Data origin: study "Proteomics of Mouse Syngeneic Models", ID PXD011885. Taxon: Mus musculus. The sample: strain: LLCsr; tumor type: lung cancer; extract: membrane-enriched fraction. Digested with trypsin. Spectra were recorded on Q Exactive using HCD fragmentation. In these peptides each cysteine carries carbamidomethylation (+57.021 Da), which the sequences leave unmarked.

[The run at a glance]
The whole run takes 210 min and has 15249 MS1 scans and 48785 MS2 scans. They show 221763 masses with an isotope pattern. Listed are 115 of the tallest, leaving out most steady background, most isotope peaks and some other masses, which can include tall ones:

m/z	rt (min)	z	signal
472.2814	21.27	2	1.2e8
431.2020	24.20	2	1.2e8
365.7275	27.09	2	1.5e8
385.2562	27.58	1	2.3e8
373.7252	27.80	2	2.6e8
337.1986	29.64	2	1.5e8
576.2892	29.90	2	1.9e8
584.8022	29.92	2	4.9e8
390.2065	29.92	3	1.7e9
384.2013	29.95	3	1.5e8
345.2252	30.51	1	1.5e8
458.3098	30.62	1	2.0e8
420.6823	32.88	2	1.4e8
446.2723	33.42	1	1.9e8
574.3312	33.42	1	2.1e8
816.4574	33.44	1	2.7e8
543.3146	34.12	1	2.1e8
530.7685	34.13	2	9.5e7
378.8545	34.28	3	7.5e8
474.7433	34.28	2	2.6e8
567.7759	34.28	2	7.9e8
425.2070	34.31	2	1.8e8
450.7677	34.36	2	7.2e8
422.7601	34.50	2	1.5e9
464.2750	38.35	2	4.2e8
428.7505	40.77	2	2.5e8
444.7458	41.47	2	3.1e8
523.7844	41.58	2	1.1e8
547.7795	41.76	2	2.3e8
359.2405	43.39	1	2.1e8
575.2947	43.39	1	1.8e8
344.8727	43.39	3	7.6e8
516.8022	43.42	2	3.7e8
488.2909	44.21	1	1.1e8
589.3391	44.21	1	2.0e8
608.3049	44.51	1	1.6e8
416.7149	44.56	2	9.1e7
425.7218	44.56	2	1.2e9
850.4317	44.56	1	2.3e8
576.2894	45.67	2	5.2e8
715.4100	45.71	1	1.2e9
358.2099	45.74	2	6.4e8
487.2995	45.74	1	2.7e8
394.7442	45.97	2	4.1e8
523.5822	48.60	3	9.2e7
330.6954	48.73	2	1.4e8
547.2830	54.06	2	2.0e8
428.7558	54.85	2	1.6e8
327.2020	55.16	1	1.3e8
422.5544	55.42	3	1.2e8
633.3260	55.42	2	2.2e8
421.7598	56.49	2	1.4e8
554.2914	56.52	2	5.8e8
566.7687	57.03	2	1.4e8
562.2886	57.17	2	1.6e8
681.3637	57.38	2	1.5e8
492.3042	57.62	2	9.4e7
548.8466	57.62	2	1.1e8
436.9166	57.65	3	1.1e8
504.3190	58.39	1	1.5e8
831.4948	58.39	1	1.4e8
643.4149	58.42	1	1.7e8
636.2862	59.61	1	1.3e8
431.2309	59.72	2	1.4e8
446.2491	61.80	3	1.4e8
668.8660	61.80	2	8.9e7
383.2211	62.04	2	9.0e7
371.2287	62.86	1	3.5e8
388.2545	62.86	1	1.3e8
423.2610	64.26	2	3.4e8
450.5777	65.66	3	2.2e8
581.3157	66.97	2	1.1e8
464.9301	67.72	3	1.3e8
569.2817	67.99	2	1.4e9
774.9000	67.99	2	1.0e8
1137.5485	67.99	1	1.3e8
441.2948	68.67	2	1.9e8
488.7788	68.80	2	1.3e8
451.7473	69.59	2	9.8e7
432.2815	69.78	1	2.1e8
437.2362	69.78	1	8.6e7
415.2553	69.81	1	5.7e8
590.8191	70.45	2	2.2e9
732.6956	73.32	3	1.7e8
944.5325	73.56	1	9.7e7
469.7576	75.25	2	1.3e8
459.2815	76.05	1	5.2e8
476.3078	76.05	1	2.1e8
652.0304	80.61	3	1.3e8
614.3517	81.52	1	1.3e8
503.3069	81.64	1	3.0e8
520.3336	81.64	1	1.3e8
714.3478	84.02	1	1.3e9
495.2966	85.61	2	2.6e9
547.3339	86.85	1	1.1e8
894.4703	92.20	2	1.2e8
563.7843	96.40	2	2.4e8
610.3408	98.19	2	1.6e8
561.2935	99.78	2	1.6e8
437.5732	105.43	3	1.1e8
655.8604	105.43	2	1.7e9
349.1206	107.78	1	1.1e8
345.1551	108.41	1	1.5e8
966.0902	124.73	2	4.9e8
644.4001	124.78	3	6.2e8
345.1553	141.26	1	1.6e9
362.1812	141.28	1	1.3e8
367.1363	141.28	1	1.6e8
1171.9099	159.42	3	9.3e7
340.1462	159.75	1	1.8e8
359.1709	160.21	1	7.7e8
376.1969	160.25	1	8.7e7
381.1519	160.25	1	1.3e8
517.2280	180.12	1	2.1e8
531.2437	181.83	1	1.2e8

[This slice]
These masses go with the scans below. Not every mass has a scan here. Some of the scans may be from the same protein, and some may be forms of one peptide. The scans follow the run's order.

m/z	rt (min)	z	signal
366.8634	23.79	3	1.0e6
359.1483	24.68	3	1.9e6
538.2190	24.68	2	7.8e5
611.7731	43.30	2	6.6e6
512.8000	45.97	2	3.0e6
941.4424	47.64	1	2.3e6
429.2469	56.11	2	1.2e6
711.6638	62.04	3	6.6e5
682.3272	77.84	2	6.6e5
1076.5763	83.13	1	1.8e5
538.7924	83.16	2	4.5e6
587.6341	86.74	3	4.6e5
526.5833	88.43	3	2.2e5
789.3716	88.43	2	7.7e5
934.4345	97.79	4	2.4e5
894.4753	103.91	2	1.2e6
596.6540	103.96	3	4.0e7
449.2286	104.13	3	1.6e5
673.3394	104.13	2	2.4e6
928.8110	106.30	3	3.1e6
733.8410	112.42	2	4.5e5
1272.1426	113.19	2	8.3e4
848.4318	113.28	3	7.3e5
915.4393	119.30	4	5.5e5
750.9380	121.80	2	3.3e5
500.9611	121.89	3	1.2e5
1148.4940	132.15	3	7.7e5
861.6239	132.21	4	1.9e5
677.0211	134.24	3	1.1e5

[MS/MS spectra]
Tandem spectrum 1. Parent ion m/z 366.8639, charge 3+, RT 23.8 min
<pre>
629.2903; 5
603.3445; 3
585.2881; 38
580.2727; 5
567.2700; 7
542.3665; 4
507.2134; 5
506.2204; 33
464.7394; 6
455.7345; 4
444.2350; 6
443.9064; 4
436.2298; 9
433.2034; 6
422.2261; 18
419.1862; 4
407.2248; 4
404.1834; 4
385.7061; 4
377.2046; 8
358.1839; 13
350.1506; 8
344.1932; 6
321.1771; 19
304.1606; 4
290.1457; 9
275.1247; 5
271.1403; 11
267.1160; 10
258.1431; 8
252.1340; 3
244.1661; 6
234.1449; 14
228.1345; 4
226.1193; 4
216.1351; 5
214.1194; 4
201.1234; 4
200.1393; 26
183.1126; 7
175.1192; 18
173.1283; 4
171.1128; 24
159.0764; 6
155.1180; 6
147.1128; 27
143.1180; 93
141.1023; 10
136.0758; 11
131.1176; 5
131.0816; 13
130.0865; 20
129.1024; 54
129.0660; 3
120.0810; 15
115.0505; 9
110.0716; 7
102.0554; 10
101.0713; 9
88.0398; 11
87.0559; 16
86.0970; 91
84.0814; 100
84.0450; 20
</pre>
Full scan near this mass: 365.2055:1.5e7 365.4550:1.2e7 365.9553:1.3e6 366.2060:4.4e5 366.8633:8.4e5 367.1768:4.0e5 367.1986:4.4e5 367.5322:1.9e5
Peptide call: VANVELYYK (outside chance)
Peak annotations:
84.0450	imm(E-H2O)
84.0814	imm(K-NH3)
86.0970	imm(L/I)
87.0559	imm(N)
102.0554	imm(E)
129.1024	y1-H2O
130.0865	y1-NH3
136.0758	imm(Y)
143.1180	a2
147.1128	y1
171.1128	b2
358.1839	y5^2
455.7345	y7-H2O^2
464.7394	y7^2

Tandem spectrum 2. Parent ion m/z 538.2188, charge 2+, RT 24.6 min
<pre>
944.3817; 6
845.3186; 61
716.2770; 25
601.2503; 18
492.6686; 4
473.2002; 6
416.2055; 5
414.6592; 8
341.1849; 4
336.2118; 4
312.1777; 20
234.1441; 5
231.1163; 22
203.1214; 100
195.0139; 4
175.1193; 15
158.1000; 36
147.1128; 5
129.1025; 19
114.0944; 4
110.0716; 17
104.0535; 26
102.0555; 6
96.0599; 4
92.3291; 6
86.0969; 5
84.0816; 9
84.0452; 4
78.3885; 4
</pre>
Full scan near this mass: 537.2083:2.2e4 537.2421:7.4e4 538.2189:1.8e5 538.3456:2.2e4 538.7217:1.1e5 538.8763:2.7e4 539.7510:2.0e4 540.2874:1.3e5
Peptide call: MVEDCEHR (secure)
Peak annotations:
84.0452	imm(E-H2O)
102.0555	imm(E)
104.0535	imm(M)
110.0716	imm(H)
175.1193	y1
203.1214	a2
231.1163	b2
312.1777	y2
601.2503	y4
716.2770	y5
845.3186	y6
944.3817	y7

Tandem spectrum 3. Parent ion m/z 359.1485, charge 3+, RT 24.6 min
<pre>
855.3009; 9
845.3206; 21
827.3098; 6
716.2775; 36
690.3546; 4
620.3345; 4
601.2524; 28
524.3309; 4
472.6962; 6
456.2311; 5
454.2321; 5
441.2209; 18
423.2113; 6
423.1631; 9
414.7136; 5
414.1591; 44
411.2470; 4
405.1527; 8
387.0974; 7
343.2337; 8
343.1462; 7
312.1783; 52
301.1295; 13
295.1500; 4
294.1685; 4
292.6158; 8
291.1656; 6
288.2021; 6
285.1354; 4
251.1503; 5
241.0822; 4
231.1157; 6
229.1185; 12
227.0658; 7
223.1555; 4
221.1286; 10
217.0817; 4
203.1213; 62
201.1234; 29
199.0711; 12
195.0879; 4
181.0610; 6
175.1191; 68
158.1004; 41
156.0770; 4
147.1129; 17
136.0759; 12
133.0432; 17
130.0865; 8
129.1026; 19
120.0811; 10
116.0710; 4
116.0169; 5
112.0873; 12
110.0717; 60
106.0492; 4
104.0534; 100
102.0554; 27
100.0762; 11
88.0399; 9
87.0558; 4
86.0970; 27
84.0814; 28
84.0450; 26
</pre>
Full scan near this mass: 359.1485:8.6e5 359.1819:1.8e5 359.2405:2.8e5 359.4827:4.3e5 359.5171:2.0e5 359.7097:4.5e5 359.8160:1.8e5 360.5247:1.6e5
Same neutral mass as scan 2, in a different charge state and at about the same time. Shared peaks include that scan's b2, y1, y2, y4, y5 and y6.
Peptide call: MVEDCEHR (secure)
Peak annotations:
84.0450	imm(E-H2O)
88.0399	imm(D)
102.0554	imm(E)
104.0534	imm(M)
110.0717	imm(H)
112.0873	imm(R-NH3)
133.0432	imm(C(cam))
175.1191	y1
201.1234	internal VE-CO
203.1213	a2
229.1185	internal VE
231.1157	b2
292.6158	y4-NH3^2
294.1685	y2-H2O
295.1500	y2-NH3
301.1295	y4^2
312.1783	y2
414.1591	y6-H2O^2
423.1631	y6^2
423.2113	y3-H2O
441.2209	y3
472.6962	y7^2
601.2524	y4
716.2775	y5
827.3098	y6-H2O
845.3206	y6

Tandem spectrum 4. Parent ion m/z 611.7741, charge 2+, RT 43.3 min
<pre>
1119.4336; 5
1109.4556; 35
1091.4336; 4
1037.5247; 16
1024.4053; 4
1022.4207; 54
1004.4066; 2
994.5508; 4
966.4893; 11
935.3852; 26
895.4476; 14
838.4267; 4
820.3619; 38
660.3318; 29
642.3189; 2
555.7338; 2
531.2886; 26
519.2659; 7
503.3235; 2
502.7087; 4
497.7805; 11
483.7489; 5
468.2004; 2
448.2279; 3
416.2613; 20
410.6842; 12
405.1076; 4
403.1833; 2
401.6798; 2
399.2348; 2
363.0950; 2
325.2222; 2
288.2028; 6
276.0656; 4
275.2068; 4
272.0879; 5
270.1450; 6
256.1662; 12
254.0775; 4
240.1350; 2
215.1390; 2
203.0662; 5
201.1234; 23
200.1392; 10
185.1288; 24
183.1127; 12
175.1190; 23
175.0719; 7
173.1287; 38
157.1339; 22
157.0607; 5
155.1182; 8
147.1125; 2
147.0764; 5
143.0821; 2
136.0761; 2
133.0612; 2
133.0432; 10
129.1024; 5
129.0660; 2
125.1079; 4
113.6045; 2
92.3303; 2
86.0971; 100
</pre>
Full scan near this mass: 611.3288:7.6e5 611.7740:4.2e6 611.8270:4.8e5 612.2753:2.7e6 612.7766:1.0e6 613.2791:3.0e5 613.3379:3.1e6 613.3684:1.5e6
Peptide call: LSSDCEDQIR (secure)
Peak annotations:
86.0971	imm(L/I)
133.0432	imm(C(cam))
147.0764	internal SS-CO
157.0607	internal SS-H2O
173.1287	a2
175.0719	internal SS
175.1190	y1
183.1127	b2-H2O
201.1234	b2
203.0662	internal SD
270.1450	b3-H2O
276.0656	internal DC
288.2028	y2
363.0950	internal SDC
399.2348	y3-NH3
401.6798	y6-H2O^2
403.1833	b4
405.1076	internal DCE
410.6842	y6^2
416.2613	y3
468.2004	y7^2
502.7087	y8-H2O^2
531.2886	y4
642.3189	y5-H2O
660.3318	y5
820.3619	y6
935.3852	y7
1004.4066	y8-H2O
1022.4207	y8
1091.4336	y9-H2O
1109.4556	y9

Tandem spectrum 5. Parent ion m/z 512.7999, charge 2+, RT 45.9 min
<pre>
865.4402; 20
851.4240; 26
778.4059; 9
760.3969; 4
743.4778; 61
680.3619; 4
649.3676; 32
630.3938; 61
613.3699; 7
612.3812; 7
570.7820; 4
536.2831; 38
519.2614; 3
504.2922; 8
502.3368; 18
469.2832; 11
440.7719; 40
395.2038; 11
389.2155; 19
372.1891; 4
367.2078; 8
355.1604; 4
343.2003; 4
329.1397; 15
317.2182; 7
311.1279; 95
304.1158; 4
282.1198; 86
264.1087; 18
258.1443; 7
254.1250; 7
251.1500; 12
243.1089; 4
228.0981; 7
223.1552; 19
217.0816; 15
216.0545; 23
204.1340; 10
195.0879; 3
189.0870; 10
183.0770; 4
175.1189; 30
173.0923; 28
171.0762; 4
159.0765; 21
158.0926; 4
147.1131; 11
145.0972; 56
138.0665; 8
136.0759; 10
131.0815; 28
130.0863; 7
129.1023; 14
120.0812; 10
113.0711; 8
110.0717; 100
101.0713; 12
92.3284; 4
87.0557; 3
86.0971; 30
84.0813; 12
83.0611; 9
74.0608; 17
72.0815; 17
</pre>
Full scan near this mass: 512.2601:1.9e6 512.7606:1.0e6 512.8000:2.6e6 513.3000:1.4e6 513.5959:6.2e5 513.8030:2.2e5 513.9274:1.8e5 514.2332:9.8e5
Peptide call: SGHIQTLLR (secure)
Peak annotations:
74.0608	imm(T)
86.0971	imm(L/I)
101.0713	imm(Q)
110.0717	imm(H)
158.0926	y1-NH3
175.1189	y1
195.0879	internal GH
223.1552	internal HI-CO
251.1500	internal HI
254.1250	a3
264.1087	b3-H2O
282.1198	b3
343.2003	internal IQT
367.2078	a4
395.2038	b4
440.7719	y7^2
469.2832	y8^2
502.3368	y4
612.3812	y5-H2O
613.3699	y5-NH3
630.3938	y5
743.4778	y6

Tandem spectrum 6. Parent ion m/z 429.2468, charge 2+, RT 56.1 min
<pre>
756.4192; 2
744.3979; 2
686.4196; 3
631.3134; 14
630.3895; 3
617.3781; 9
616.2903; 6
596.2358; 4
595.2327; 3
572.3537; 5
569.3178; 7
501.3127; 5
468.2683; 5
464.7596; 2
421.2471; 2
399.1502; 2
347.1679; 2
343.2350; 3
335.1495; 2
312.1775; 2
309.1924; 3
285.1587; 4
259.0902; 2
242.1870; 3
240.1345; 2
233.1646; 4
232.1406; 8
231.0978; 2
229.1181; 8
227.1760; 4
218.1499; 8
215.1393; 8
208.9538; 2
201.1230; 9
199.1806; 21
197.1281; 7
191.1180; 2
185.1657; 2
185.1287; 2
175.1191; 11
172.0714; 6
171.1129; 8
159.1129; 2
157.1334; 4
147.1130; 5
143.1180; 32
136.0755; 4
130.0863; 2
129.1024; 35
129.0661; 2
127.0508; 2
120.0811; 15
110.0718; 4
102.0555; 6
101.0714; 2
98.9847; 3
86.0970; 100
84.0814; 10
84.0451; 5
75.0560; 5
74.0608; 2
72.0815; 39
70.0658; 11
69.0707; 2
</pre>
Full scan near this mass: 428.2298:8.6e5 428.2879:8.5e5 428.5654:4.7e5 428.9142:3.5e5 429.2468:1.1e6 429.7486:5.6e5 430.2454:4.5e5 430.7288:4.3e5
Peptide call: LLGNIDGR (secure)
Peak annotations:
86.0970	imm(L/I)
175.1191	y1
199.1806	a2
227.1760	b2
232.1406	y2
347.1679	y3
631.3134	y6
744.3979	y7

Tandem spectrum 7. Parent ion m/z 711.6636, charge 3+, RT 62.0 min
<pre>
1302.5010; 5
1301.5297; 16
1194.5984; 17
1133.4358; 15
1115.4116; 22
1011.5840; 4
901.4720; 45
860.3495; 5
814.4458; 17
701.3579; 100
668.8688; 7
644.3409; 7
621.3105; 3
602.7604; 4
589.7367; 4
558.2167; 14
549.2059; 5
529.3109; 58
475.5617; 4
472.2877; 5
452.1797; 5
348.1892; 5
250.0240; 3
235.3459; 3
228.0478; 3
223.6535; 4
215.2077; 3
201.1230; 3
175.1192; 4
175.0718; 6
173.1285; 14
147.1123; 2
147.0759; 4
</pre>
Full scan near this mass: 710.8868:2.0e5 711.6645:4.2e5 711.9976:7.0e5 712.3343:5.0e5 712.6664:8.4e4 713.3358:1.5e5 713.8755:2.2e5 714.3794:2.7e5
Peptide call: SSSGSEHSTEGSVSLGDGPLSR (probable)
Peak annotations:
147.0759	a2
173.1285	internal SL-CO
175.0718	b2
175.1192	y1
201.1230	internal SL
472.2877	y4
529.3109	y5
558.2167	b12-H2O^2
644.3409	y6
701.3579	y7
814.4458	y8
860.3495	b9
901.4720	y9
1115.4116	b12-H2O
1133.4358	b12
1301.5297	b14-H2O

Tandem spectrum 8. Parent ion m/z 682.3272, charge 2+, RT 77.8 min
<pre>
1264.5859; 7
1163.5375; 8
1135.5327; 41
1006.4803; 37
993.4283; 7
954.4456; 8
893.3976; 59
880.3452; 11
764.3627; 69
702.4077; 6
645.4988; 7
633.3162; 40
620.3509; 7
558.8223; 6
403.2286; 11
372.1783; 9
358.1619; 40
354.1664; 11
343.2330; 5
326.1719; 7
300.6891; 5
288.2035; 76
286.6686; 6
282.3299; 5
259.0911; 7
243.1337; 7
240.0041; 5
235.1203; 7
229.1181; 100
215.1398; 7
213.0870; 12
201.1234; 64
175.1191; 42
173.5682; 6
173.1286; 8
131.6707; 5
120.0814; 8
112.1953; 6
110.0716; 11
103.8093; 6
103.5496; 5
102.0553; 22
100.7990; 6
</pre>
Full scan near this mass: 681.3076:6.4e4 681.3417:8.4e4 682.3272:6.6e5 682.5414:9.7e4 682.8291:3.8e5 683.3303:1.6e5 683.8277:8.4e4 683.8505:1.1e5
Peptide call: VEELEMTEDIR (secure)
Peak annotations:
102.0553	imm(E)
175.1191	y1
201.1234	a2
215.1398	internal EL-CO
229.1181	b2
243.1337	internal EL
259.0911	internal EE
288.2035	y2
354.1664	internal EEL-H2O
358.1619	b3
372.1783	internal EEL
403.2286	y3
633.3162	y5
764.3627	y6
893.3976	y7
1006.4803	y8
1135.5327	y9
1264.5859	y10

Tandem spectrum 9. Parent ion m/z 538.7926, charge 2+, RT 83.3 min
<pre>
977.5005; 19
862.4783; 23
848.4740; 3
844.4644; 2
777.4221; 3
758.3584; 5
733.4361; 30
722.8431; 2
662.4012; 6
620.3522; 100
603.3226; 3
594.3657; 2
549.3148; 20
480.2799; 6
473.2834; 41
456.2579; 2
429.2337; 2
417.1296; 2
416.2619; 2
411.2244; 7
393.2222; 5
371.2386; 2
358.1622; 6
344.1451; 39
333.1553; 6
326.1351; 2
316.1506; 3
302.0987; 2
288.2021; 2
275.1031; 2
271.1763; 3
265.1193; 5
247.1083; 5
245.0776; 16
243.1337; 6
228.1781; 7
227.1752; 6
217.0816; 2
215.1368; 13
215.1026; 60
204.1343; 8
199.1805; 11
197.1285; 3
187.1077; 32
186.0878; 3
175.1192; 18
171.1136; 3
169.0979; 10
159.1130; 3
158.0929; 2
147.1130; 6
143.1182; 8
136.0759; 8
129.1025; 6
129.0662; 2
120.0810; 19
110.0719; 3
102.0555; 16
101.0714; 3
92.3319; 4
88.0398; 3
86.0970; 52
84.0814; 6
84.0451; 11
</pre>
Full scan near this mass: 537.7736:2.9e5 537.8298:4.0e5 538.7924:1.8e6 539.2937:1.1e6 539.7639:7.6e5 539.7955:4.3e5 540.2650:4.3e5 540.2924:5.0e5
Peptide call: VDEIFGQLR (secure)
Peak annotations:
84.0451	imm(E-H2O)
86.0970	imm(L/I)
88.0398	imm(D)
101.0714	imm(Q)
102.0555	imm(E)
120.0810	imm(F)
158.0929	y1-NH3
175.1192	y1
186.0878	internal GQ
187.1077	a2
215.1026	b2
215.1368	internal EI-CO
217.0816	internal DE-CO
243.1337	internal EI
245.0776	internal DE
271.1763	y2-NH3
288.2021	y2
316.1506	a3
326.1351	b3-H2O
333.1553	internal FGQ
344.1451	b3
358.1622	internal DEI
416.2619	y3
456.2579	y4-NH3
473.2834	y4
603.3226	y5-NH3
620.3522	y5
733.4361	y6
844.4644	y7-H2O
862.4783	y7
977.5005	y8

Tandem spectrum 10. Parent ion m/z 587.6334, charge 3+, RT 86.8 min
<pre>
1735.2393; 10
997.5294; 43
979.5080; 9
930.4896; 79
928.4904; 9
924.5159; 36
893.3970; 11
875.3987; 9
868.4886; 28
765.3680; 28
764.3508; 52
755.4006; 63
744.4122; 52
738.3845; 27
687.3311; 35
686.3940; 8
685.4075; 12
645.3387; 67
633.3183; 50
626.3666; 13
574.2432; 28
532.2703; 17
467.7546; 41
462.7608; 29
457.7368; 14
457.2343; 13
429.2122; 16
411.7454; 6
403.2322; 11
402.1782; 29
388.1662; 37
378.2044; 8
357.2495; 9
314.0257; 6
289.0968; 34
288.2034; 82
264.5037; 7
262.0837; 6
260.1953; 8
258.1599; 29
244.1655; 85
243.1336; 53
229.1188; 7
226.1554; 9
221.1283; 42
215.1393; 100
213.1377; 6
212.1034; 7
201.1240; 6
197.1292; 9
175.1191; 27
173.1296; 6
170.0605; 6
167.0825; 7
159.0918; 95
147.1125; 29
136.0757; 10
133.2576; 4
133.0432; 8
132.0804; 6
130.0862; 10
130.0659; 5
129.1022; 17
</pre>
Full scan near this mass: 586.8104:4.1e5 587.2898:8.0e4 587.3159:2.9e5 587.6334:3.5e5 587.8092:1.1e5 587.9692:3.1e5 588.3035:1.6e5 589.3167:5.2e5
Relative to scan 8, this peptide measures about 397.24 Da heavier. Recurring here: that scan's y1, y2, y3, y5, y6 and y7. Moved by the same mass: scan 8's b2 to 626.3666 (b5 here), b3 to 755.4006 (b6 here).
Peptide call: QLRVEELEMTEDIR (secure)
Peak annotations:
175.1191	y1
288.2034	y2
378.2044	b6^2
403.2322	y3
532.2703	y4
626.3666	b5
633.3183	y5
738.3845	b6-NH3
755.4006	b6
764.3508	y6
868.4886	b7
875.3987	y7-H2O
893.3970	y7
979.5080	b8-H2O
997.5294	b8
Probably co-isolated: LEWVCQIPK, 2+, precursor 586.81. Ions: y1 147.1125, b2 243.1336, y2 244.1655, y3 357.2495, b3 429.2122, y5 645.3387, y7 930.4896

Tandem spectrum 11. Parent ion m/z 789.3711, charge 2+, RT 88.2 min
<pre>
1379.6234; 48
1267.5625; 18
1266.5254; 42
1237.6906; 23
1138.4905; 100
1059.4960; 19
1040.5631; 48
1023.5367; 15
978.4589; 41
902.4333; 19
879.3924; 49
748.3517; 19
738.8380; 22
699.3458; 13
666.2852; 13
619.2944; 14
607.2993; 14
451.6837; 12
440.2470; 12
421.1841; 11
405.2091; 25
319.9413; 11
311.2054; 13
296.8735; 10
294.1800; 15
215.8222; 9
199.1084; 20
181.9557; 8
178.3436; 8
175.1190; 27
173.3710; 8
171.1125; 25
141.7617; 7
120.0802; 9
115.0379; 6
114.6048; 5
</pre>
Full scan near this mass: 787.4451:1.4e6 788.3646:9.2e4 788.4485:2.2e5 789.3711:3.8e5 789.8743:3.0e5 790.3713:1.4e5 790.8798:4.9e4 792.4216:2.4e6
Peptide call: TPLQCVMEVDTER (secure)
Peak annotations:
171.1125	a2
175.1190	y1
199.1084	b2
294.1800	b3-H2O
405.2091	y3
440.2470	b4
619.2944	y5
699.3458	b6
738.8380	y12^2
748.3517	y6
879.3924	y7
978.4589	y8
1138.4905	y9
1266.5254	y10
1379.6234	y11

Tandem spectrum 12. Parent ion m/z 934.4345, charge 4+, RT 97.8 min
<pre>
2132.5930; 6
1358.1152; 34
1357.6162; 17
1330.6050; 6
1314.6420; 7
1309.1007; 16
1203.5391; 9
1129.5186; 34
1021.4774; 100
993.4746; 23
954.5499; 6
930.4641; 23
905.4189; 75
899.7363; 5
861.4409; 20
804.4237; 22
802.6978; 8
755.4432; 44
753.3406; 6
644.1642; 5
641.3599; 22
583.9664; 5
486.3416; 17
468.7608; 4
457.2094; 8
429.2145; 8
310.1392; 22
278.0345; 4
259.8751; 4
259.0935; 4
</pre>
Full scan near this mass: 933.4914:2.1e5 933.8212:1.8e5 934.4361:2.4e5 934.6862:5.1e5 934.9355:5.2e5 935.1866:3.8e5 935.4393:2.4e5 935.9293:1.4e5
Peptide call: REIELYGCPPDFPEEEEEEEESSAKPGDIVVR (probable)
Peak annotations:
259.0935	internal EE
310.1392	internal PPD
457.2094	internal PPDF
486.3416	y4
641.3599	b5
753.3406	y20^3
755.4432	y7
804.4237	b6
861.4409	b7
905.4189	y24^3
993.4746	a8
1021.4774	b8
1129.5186	y20^2
1309.1007	y23^2
1330.6050	b11
1357.6162	y24^2
1358.1152	y24^2 13C

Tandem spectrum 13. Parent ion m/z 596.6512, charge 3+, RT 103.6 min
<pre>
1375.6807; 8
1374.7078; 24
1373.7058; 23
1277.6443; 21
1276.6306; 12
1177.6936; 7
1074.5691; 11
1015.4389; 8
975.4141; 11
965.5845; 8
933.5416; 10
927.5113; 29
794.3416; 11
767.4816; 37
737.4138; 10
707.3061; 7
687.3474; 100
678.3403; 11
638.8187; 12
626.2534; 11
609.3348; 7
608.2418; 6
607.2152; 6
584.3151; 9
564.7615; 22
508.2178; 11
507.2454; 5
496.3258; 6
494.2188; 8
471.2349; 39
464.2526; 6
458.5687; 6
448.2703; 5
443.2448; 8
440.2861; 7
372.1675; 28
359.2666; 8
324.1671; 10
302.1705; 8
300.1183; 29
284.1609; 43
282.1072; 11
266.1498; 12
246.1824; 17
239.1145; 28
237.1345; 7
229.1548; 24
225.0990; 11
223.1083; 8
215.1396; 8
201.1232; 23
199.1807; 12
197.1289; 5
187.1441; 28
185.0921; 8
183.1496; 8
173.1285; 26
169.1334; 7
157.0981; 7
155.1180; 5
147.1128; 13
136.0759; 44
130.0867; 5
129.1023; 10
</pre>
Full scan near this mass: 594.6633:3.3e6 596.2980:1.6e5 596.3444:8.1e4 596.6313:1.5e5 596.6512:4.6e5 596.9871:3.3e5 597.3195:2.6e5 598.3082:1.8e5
Peptide call: LSTLPSDFCGLTHLVK (secure)
Peak annotations:
129.1023	y1-H2O
130.0867	y1-NH3
147.1128	y1
157.0981	internal PS-CO
173.1285	a2
185.0921	internal PS
187.1441	internal TL-CO
197.1289	internal TL-H2O
201.1232	b2
215.1396	internal TL
229.1548	y2-NH3
239.1145	internal TH
246.1824	y2
282.1072	internal PSD-H2O
284.1609	b3-H2O
300.1183	internal PSD
302.1705	b3
359.2666	y3
464.2526	y8^2
496.3258	y4
607.2152	internal PSDFC
638.8187	y11^2
678.3403	y12-H2O^2
687.3474	y12^2
767.4816	y7
927.5113	y8
1074.5691	y9
1276.6306	y11
1373.7058	y12
1374.7078	y12 13C

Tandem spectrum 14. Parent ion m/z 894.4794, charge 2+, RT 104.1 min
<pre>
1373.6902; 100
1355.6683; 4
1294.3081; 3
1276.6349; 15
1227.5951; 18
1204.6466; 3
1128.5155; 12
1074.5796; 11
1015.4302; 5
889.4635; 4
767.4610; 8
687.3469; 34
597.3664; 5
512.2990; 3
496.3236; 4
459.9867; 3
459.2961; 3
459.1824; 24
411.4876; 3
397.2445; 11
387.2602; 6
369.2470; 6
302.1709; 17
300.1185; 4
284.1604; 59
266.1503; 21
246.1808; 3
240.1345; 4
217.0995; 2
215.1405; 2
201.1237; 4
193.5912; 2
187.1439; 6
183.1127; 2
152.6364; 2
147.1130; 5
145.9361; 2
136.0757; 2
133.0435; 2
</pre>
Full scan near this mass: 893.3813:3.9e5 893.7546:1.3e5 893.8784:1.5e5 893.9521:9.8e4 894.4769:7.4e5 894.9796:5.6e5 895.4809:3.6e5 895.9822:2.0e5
The same neutral mass as scan 13, in a different charge state. The peaks in common include scan 13's b3, y1, y2, y4, y9, y11, y12 and y12^2.
Peptide call: LSTLPSDFCGLTHLVK (probable)
Peak annotations:
133.0435	imm(C(cam))
147.1130	y1
183.1127	b2-H2O
187.1439	internal TL-CO
201.1237	b2
215.1405	internal TL
246.1808	y2
284.1604	b3-H2O
300.1185	internal PSD
302.1709	b3
397.2445	b4-H2O
496.3236	y4
597.3664	y5
687.3469	y12^2
1074.5796	y9
1276.6349	y11
1355.6683	y12-H2O
1373.6902	y12

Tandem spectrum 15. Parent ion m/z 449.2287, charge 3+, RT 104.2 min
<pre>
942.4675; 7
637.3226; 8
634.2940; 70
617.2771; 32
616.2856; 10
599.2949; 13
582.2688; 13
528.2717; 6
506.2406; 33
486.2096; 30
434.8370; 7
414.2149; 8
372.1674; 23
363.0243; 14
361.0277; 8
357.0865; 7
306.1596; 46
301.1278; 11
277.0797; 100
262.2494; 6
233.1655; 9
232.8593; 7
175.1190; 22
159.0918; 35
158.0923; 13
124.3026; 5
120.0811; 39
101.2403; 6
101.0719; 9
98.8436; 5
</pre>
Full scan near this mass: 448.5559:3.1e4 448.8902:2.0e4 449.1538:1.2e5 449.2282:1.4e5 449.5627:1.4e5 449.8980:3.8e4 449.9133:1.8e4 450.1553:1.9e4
Peptide call: NAWNIIQAEMR (secure)
Peak annotations:
101.0719	imm(Q)
158.0923	a2
159.0918	imm(W)
175.1190	y1
301.1278	internal WN
306.1596	y2
372.1674	b3
414.2149	internal WNI
486.2096	b4
506.2406	y4
582.2688	b5-NH3
599.2949	b5
616.2856	y5-H2O
617.2771	y5-NH3
634.2940	y5

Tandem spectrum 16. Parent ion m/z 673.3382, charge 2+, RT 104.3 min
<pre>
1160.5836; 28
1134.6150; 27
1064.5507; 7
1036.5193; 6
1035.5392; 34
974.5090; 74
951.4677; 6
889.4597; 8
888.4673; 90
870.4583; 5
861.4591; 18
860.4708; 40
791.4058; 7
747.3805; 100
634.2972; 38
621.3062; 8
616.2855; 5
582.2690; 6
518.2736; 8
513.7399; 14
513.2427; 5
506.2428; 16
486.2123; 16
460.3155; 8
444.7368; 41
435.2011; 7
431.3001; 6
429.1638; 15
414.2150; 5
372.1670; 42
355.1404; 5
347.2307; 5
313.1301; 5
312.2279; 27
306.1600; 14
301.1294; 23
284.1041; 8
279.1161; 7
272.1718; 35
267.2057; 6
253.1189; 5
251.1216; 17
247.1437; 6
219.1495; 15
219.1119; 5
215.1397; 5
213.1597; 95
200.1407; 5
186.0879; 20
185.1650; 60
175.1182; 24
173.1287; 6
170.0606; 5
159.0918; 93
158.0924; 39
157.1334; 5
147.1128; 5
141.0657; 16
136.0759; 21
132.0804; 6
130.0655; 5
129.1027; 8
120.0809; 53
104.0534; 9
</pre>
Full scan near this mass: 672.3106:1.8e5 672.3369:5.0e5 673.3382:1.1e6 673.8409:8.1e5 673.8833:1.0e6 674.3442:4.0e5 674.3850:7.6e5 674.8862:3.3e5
Same neutral mass as scan 15, at another charge and at about the same time. Recurring here: scan 15's b3, b4, y1, y2, y4 and y5.
Peptide call: NAWNIIQAEMR (secure)
Peak annotations:
104.0534	imm(M)
158.0924	a2
159.0918	imm(W)
175.1182	y1
186.0879	b2
301.1294	internal WN
306.1600	y2
355.1404	b3-NH3
372.1670	b3
414.2150	internal WNI
435.2011	y3
486.2123	b4
506.2428	y4
582.2690	b5-NH3
616.2855	y5-H2O
634.2972	y5
747.3805	y6
860.4708	y7
974.5090	y8
1160.5836	y9

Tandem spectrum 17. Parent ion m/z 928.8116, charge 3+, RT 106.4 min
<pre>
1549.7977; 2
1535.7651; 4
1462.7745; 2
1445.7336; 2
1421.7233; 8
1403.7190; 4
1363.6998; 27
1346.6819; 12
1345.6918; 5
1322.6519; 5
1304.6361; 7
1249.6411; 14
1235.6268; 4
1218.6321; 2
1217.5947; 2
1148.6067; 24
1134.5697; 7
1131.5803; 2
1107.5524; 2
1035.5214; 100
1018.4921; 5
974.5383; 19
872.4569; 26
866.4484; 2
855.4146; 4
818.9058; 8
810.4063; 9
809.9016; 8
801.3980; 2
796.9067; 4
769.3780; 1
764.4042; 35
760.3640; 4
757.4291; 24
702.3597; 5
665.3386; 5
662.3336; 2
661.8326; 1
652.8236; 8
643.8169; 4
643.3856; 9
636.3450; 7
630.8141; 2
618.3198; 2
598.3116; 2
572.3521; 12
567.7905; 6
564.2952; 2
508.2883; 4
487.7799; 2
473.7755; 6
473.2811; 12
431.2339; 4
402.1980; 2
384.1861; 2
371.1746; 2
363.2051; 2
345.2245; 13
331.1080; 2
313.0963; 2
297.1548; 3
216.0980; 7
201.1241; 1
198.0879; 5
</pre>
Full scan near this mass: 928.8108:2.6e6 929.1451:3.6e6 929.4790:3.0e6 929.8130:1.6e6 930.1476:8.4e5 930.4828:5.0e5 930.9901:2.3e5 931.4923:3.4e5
Peptide call: VTGLHQQPLCTSVNTIYDNAVQGLR (secure)
Peak annotations:
198.0879	internal NT-H2O
201.1241	b2
216.0980	internal NT
345.2245	y3
371.1746	internal PLC
402.1980	internal TSVN
431.2339	b8^2
473.2811	y4
487.7799	b9^2
508.2883	b5
567.7905	b10^2
572.3521	y5
618.3198	b11^2
636.3450	b6
643.3856	y6
652.8236	b12-H2O^2
661.8326	b12^2
662.3336	b12^2 13C
702.3597	b13-H2O^2
757.4291	y7
764.4042	b7
809.9016	b15-H2O^2
810.4063	b15-NH3^2
818.9058	b15^2
866.4484	b16-H2O^2
872.4569	y8
974.5383	b9
1018.4921	y9-NH3
1035.5214	y9
1131.5803	y10-NH3
1134.5697	b10
1148.6067	y10
1217.5947	b11-H2O
1235.6268	b11
1249.6411	y11
1304.6361	b12-H2O
1322.6519	b12
1345.6918	y12-H2O
1346.6819	y12-NH3
1363.6998	y12
1403.7190	b13-H2O
1421.7233	b13
1445.7336	y13-NH3
1462.7745	y13
1535.7651	b14
1549.7977	y14

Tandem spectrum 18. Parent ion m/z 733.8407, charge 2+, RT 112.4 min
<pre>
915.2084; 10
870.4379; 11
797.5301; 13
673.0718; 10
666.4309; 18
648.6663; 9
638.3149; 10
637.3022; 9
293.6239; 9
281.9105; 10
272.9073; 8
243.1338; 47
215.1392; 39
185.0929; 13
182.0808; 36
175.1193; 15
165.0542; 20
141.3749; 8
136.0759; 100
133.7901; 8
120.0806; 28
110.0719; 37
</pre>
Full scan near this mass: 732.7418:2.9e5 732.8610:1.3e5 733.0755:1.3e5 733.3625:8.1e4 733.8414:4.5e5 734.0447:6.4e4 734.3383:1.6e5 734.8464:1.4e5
Peptide call: unknown

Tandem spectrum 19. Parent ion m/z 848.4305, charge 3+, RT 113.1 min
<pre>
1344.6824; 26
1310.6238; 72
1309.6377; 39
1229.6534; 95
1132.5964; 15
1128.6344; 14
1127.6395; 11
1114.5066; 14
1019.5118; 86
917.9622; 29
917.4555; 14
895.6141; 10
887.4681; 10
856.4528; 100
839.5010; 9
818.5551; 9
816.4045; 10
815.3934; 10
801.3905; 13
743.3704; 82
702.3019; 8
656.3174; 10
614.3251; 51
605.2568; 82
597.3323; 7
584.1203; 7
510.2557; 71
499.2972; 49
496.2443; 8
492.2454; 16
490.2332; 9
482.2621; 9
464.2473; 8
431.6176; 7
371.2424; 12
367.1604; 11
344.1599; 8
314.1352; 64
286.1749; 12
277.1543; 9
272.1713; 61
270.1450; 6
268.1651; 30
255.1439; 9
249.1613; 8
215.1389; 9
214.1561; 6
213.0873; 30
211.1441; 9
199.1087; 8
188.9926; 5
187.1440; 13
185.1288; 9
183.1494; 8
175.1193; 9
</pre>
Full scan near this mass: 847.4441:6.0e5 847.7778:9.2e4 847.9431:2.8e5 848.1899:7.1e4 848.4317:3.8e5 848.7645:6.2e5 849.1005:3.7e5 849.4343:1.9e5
Peptide call: SIPDTPVPTYQDPLYLEDQVPR (secure)
Peak annotations:
175.1193	y1
183.1494	internal IP-CO
199.1087	internal TP
211.1441	internal IP
213.0873	internal PD
249.1613	internal LY-CO
255.1439	y2-NH3
272.1713	y2
277.1543	internal LY
314.1352	internal PDT
371.2424	y3
490.2332	internal PTYQ
496.2443	b5-H2O
499.2972	y4
510.2557	y8^2
605.2568	internal PTYQD
614.3251	y5
743.3704	y6
856.4528	y7
917.4555	y15^2
917.9622	y15^2 13C
1019.5118	y8
1132.5964	y9
1229.6534	y10
1344.6824	y11

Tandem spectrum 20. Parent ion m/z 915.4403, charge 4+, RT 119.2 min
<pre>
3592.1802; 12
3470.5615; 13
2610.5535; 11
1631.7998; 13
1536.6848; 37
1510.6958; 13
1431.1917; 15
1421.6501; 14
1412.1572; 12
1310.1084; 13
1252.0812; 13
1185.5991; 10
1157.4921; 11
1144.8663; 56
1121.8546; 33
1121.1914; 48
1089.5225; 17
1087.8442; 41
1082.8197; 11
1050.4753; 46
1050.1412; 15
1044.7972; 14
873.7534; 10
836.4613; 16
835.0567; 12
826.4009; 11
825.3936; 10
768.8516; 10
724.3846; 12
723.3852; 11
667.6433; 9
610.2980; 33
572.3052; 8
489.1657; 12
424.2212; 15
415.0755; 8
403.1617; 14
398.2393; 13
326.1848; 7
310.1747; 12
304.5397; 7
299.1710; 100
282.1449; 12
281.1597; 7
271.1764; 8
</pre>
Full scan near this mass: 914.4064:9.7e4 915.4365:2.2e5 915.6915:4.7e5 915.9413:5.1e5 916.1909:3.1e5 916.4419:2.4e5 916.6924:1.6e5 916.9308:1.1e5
Peptide call: NLAVLECLQDVREPENEISSDCNHLLWNYK (probable)
Peak annotations:
271.1764	a3
281.1597	b3-H2O
282.1449	b3-NH3
299.1710	b3
310.1747	y2
398.2393	b4
403.1617	internal LEC
424.2212	y3
610.2980	y4
723.3852	y5
768.8516	y12^2
825.3936	y13^2
835.0567	y20^3
836.4613	y6
1050.1412	y25^3
1050.4753	y25^3 13C
1087.8442	y26^3
1252.0812	y20^2
1412.1572	b24^2
1421.6501	y23-NH3^2
1536.6848	y12

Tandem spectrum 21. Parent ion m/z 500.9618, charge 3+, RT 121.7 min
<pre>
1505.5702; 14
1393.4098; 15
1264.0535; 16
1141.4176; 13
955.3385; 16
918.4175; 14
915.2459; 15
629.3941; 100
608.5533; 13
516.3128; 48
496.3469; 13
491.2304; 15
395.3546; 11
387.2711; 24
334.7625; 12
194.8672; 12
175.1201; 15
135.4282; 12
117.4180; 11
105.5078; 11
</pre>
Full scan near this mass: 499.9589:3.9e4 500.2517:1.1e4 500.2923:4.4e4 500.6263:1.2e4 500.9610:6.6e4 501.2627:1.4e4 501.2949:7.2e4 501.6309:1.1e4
Peptide call: LTTNTDLILEVLR (probable)
Peak annotations:
175.1201	y1
387.2711	y3
516.3128	y4
629.3941	y5

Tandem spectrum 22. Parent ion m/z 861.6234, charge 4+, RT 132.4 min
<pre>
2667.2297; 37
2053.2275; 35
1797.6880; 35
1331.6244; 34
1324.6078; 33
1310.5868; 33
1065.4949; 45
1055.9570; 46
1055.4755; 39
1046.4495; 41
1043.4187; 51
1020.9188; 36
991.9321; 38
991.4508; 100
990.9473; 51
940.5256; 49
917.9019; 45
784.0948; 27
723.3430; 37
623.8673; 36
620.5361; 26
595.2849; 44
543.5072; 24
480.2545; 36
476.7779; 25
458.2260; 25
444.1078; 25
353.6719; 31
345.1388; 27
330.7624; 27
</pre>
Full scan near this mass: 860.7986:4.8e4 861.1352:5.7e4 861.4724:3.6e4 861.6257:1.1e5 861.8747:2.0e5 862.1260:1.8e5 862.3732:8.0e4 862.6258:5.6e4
Peptide call: LSGAEPDDEEYQEFEEMLEHAEAAQDFASR (probable)
Peak annotations:
345.1388	internal SGAE
458.2260	b5
480.2545	y4
595.2849	y5
723.3430	y6
990.9473	y17^2
991.4508	y17^2 13C
1043.4187	b10
1046.4495	y18-H2O^2
1055.4755	y18^2
1065.4949	y10

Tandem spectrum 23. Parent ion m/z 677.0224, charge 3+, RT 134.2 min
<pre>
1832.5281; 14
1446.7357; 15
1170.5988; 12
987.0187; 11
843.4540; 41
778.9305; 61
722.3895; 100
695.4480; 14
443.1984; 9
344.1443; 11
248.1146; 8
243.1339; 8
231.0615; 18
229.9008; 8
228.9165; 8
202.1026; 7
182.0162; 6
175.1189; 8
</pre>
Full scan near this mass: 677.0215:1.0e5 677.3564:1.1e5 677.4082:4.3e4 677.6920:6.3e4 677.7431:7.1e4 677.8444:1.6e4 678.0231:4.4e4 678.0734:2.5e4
Peptide call: DDLELPWRPLYDLVER (probable)
Peak annotations:
175.1189	y1
231.0615	b2
243.1339	internal LE
344.1443	b3
722.3895	y11^2
778.9305	y12^2
843.4540	y13^2

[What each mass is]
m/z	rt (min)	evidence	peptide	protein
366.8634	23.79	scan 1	VANVELYYK (only a guess)	Cltc, if the peptide is right
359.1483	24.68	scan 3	MVEDCEHR	Glg1
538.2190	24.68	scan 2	MVEDCEHR	Glg1
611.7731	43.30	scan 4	LSSDCEDQIR	Glg1
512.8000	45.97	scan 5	SGHIQTLLR	Tmed5
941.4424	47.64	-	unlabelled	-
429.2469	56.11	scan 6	LLGNIDGR	Slc33a1
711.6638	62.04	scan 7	SSSGSEHSTEGSVSLGDGPLSR	Larp4
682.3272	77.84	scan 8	VEELEMTEDIR	Glg1
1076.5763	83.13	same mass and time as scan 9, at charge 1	VDEIFGQLR	Gar1
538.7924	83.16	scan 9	VDEIFGQLR	Gar1
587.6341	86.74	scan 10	QLRVEELEMTEDIR	Glg1
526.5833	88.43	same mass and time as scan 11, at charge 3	TPLQCVMEVDTER	Abcf2
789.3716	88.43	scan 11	TPLQCVMEVDTER	Abcf2
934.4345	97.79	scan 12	REIELYGCPPDFPEEEEEEEESSAKPGDIVVR	Lars1
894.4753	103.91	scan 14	LSTLPSDFCGLTHLVK	Lrrc59
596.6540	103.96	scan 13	LSTLPSDFCGLTHLVK	Lrrc59
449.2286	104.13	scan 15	NAWNIIQAEMR	Tspan9
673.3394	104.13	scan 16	NAWNIIQAEMR	Tspan9
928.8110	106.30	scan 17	VTGLHQQPLCTSVNTIYDNAVQGLR	Lrrc59
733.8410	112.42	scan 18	unlabelled	-
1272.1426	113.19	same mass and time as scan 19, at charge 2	SIPDTPVPTYQDPLYLEDQVPR	Reep4
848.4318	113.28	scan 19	SIPDTPVPTYQDPLYLEDQVPR	Reep4
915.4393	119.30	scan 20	NLAVLECLQDVREPENEISSDCNHLLWNYK	Glg1
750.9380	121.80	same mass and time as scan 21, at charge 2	LTTNTDLILEVLR	Larp4
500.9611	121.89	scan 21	LTTNTDLILEVLR	Larp4
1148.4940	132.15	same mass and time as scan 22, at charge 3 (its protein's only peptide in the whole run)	LSGAEPDDEEYQEFEEMLEHAEAAQDFASR	Vmp1 (rests on one peptide)
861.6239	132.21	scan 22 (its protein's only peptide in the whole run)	LSGAEPDDEEYQEFEEMLEHAEAAQDFASR	Vmp1 (rests on one peptide)
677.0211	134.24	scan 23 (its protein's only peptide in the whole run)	DDLELPWRPLYDLVER	Psme4 (rests on one peptide)

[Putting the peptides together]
- Scans 2, 3, 4, 8, 10 and 20: 5 peptides of Golgi apparatus protein 1 (Glg1, Q61543). These scans cover residues 130-159, 534-541, 800-813 and 976-985 of its 1175 residues.
- Scans 7 and 21: 2 peptides of La-related protein 4 (Larp4, Q8BWW4). These scans cover residues 162-174 and 376-397 of its 719 residues.
- Scans 13, 14 and 17: 2 peptides of Leucine-rich repeat-containing protein 59 (Lrrc59, Q922Q8). These scans cover residues 51-66 and 268-292 of its 307 residues.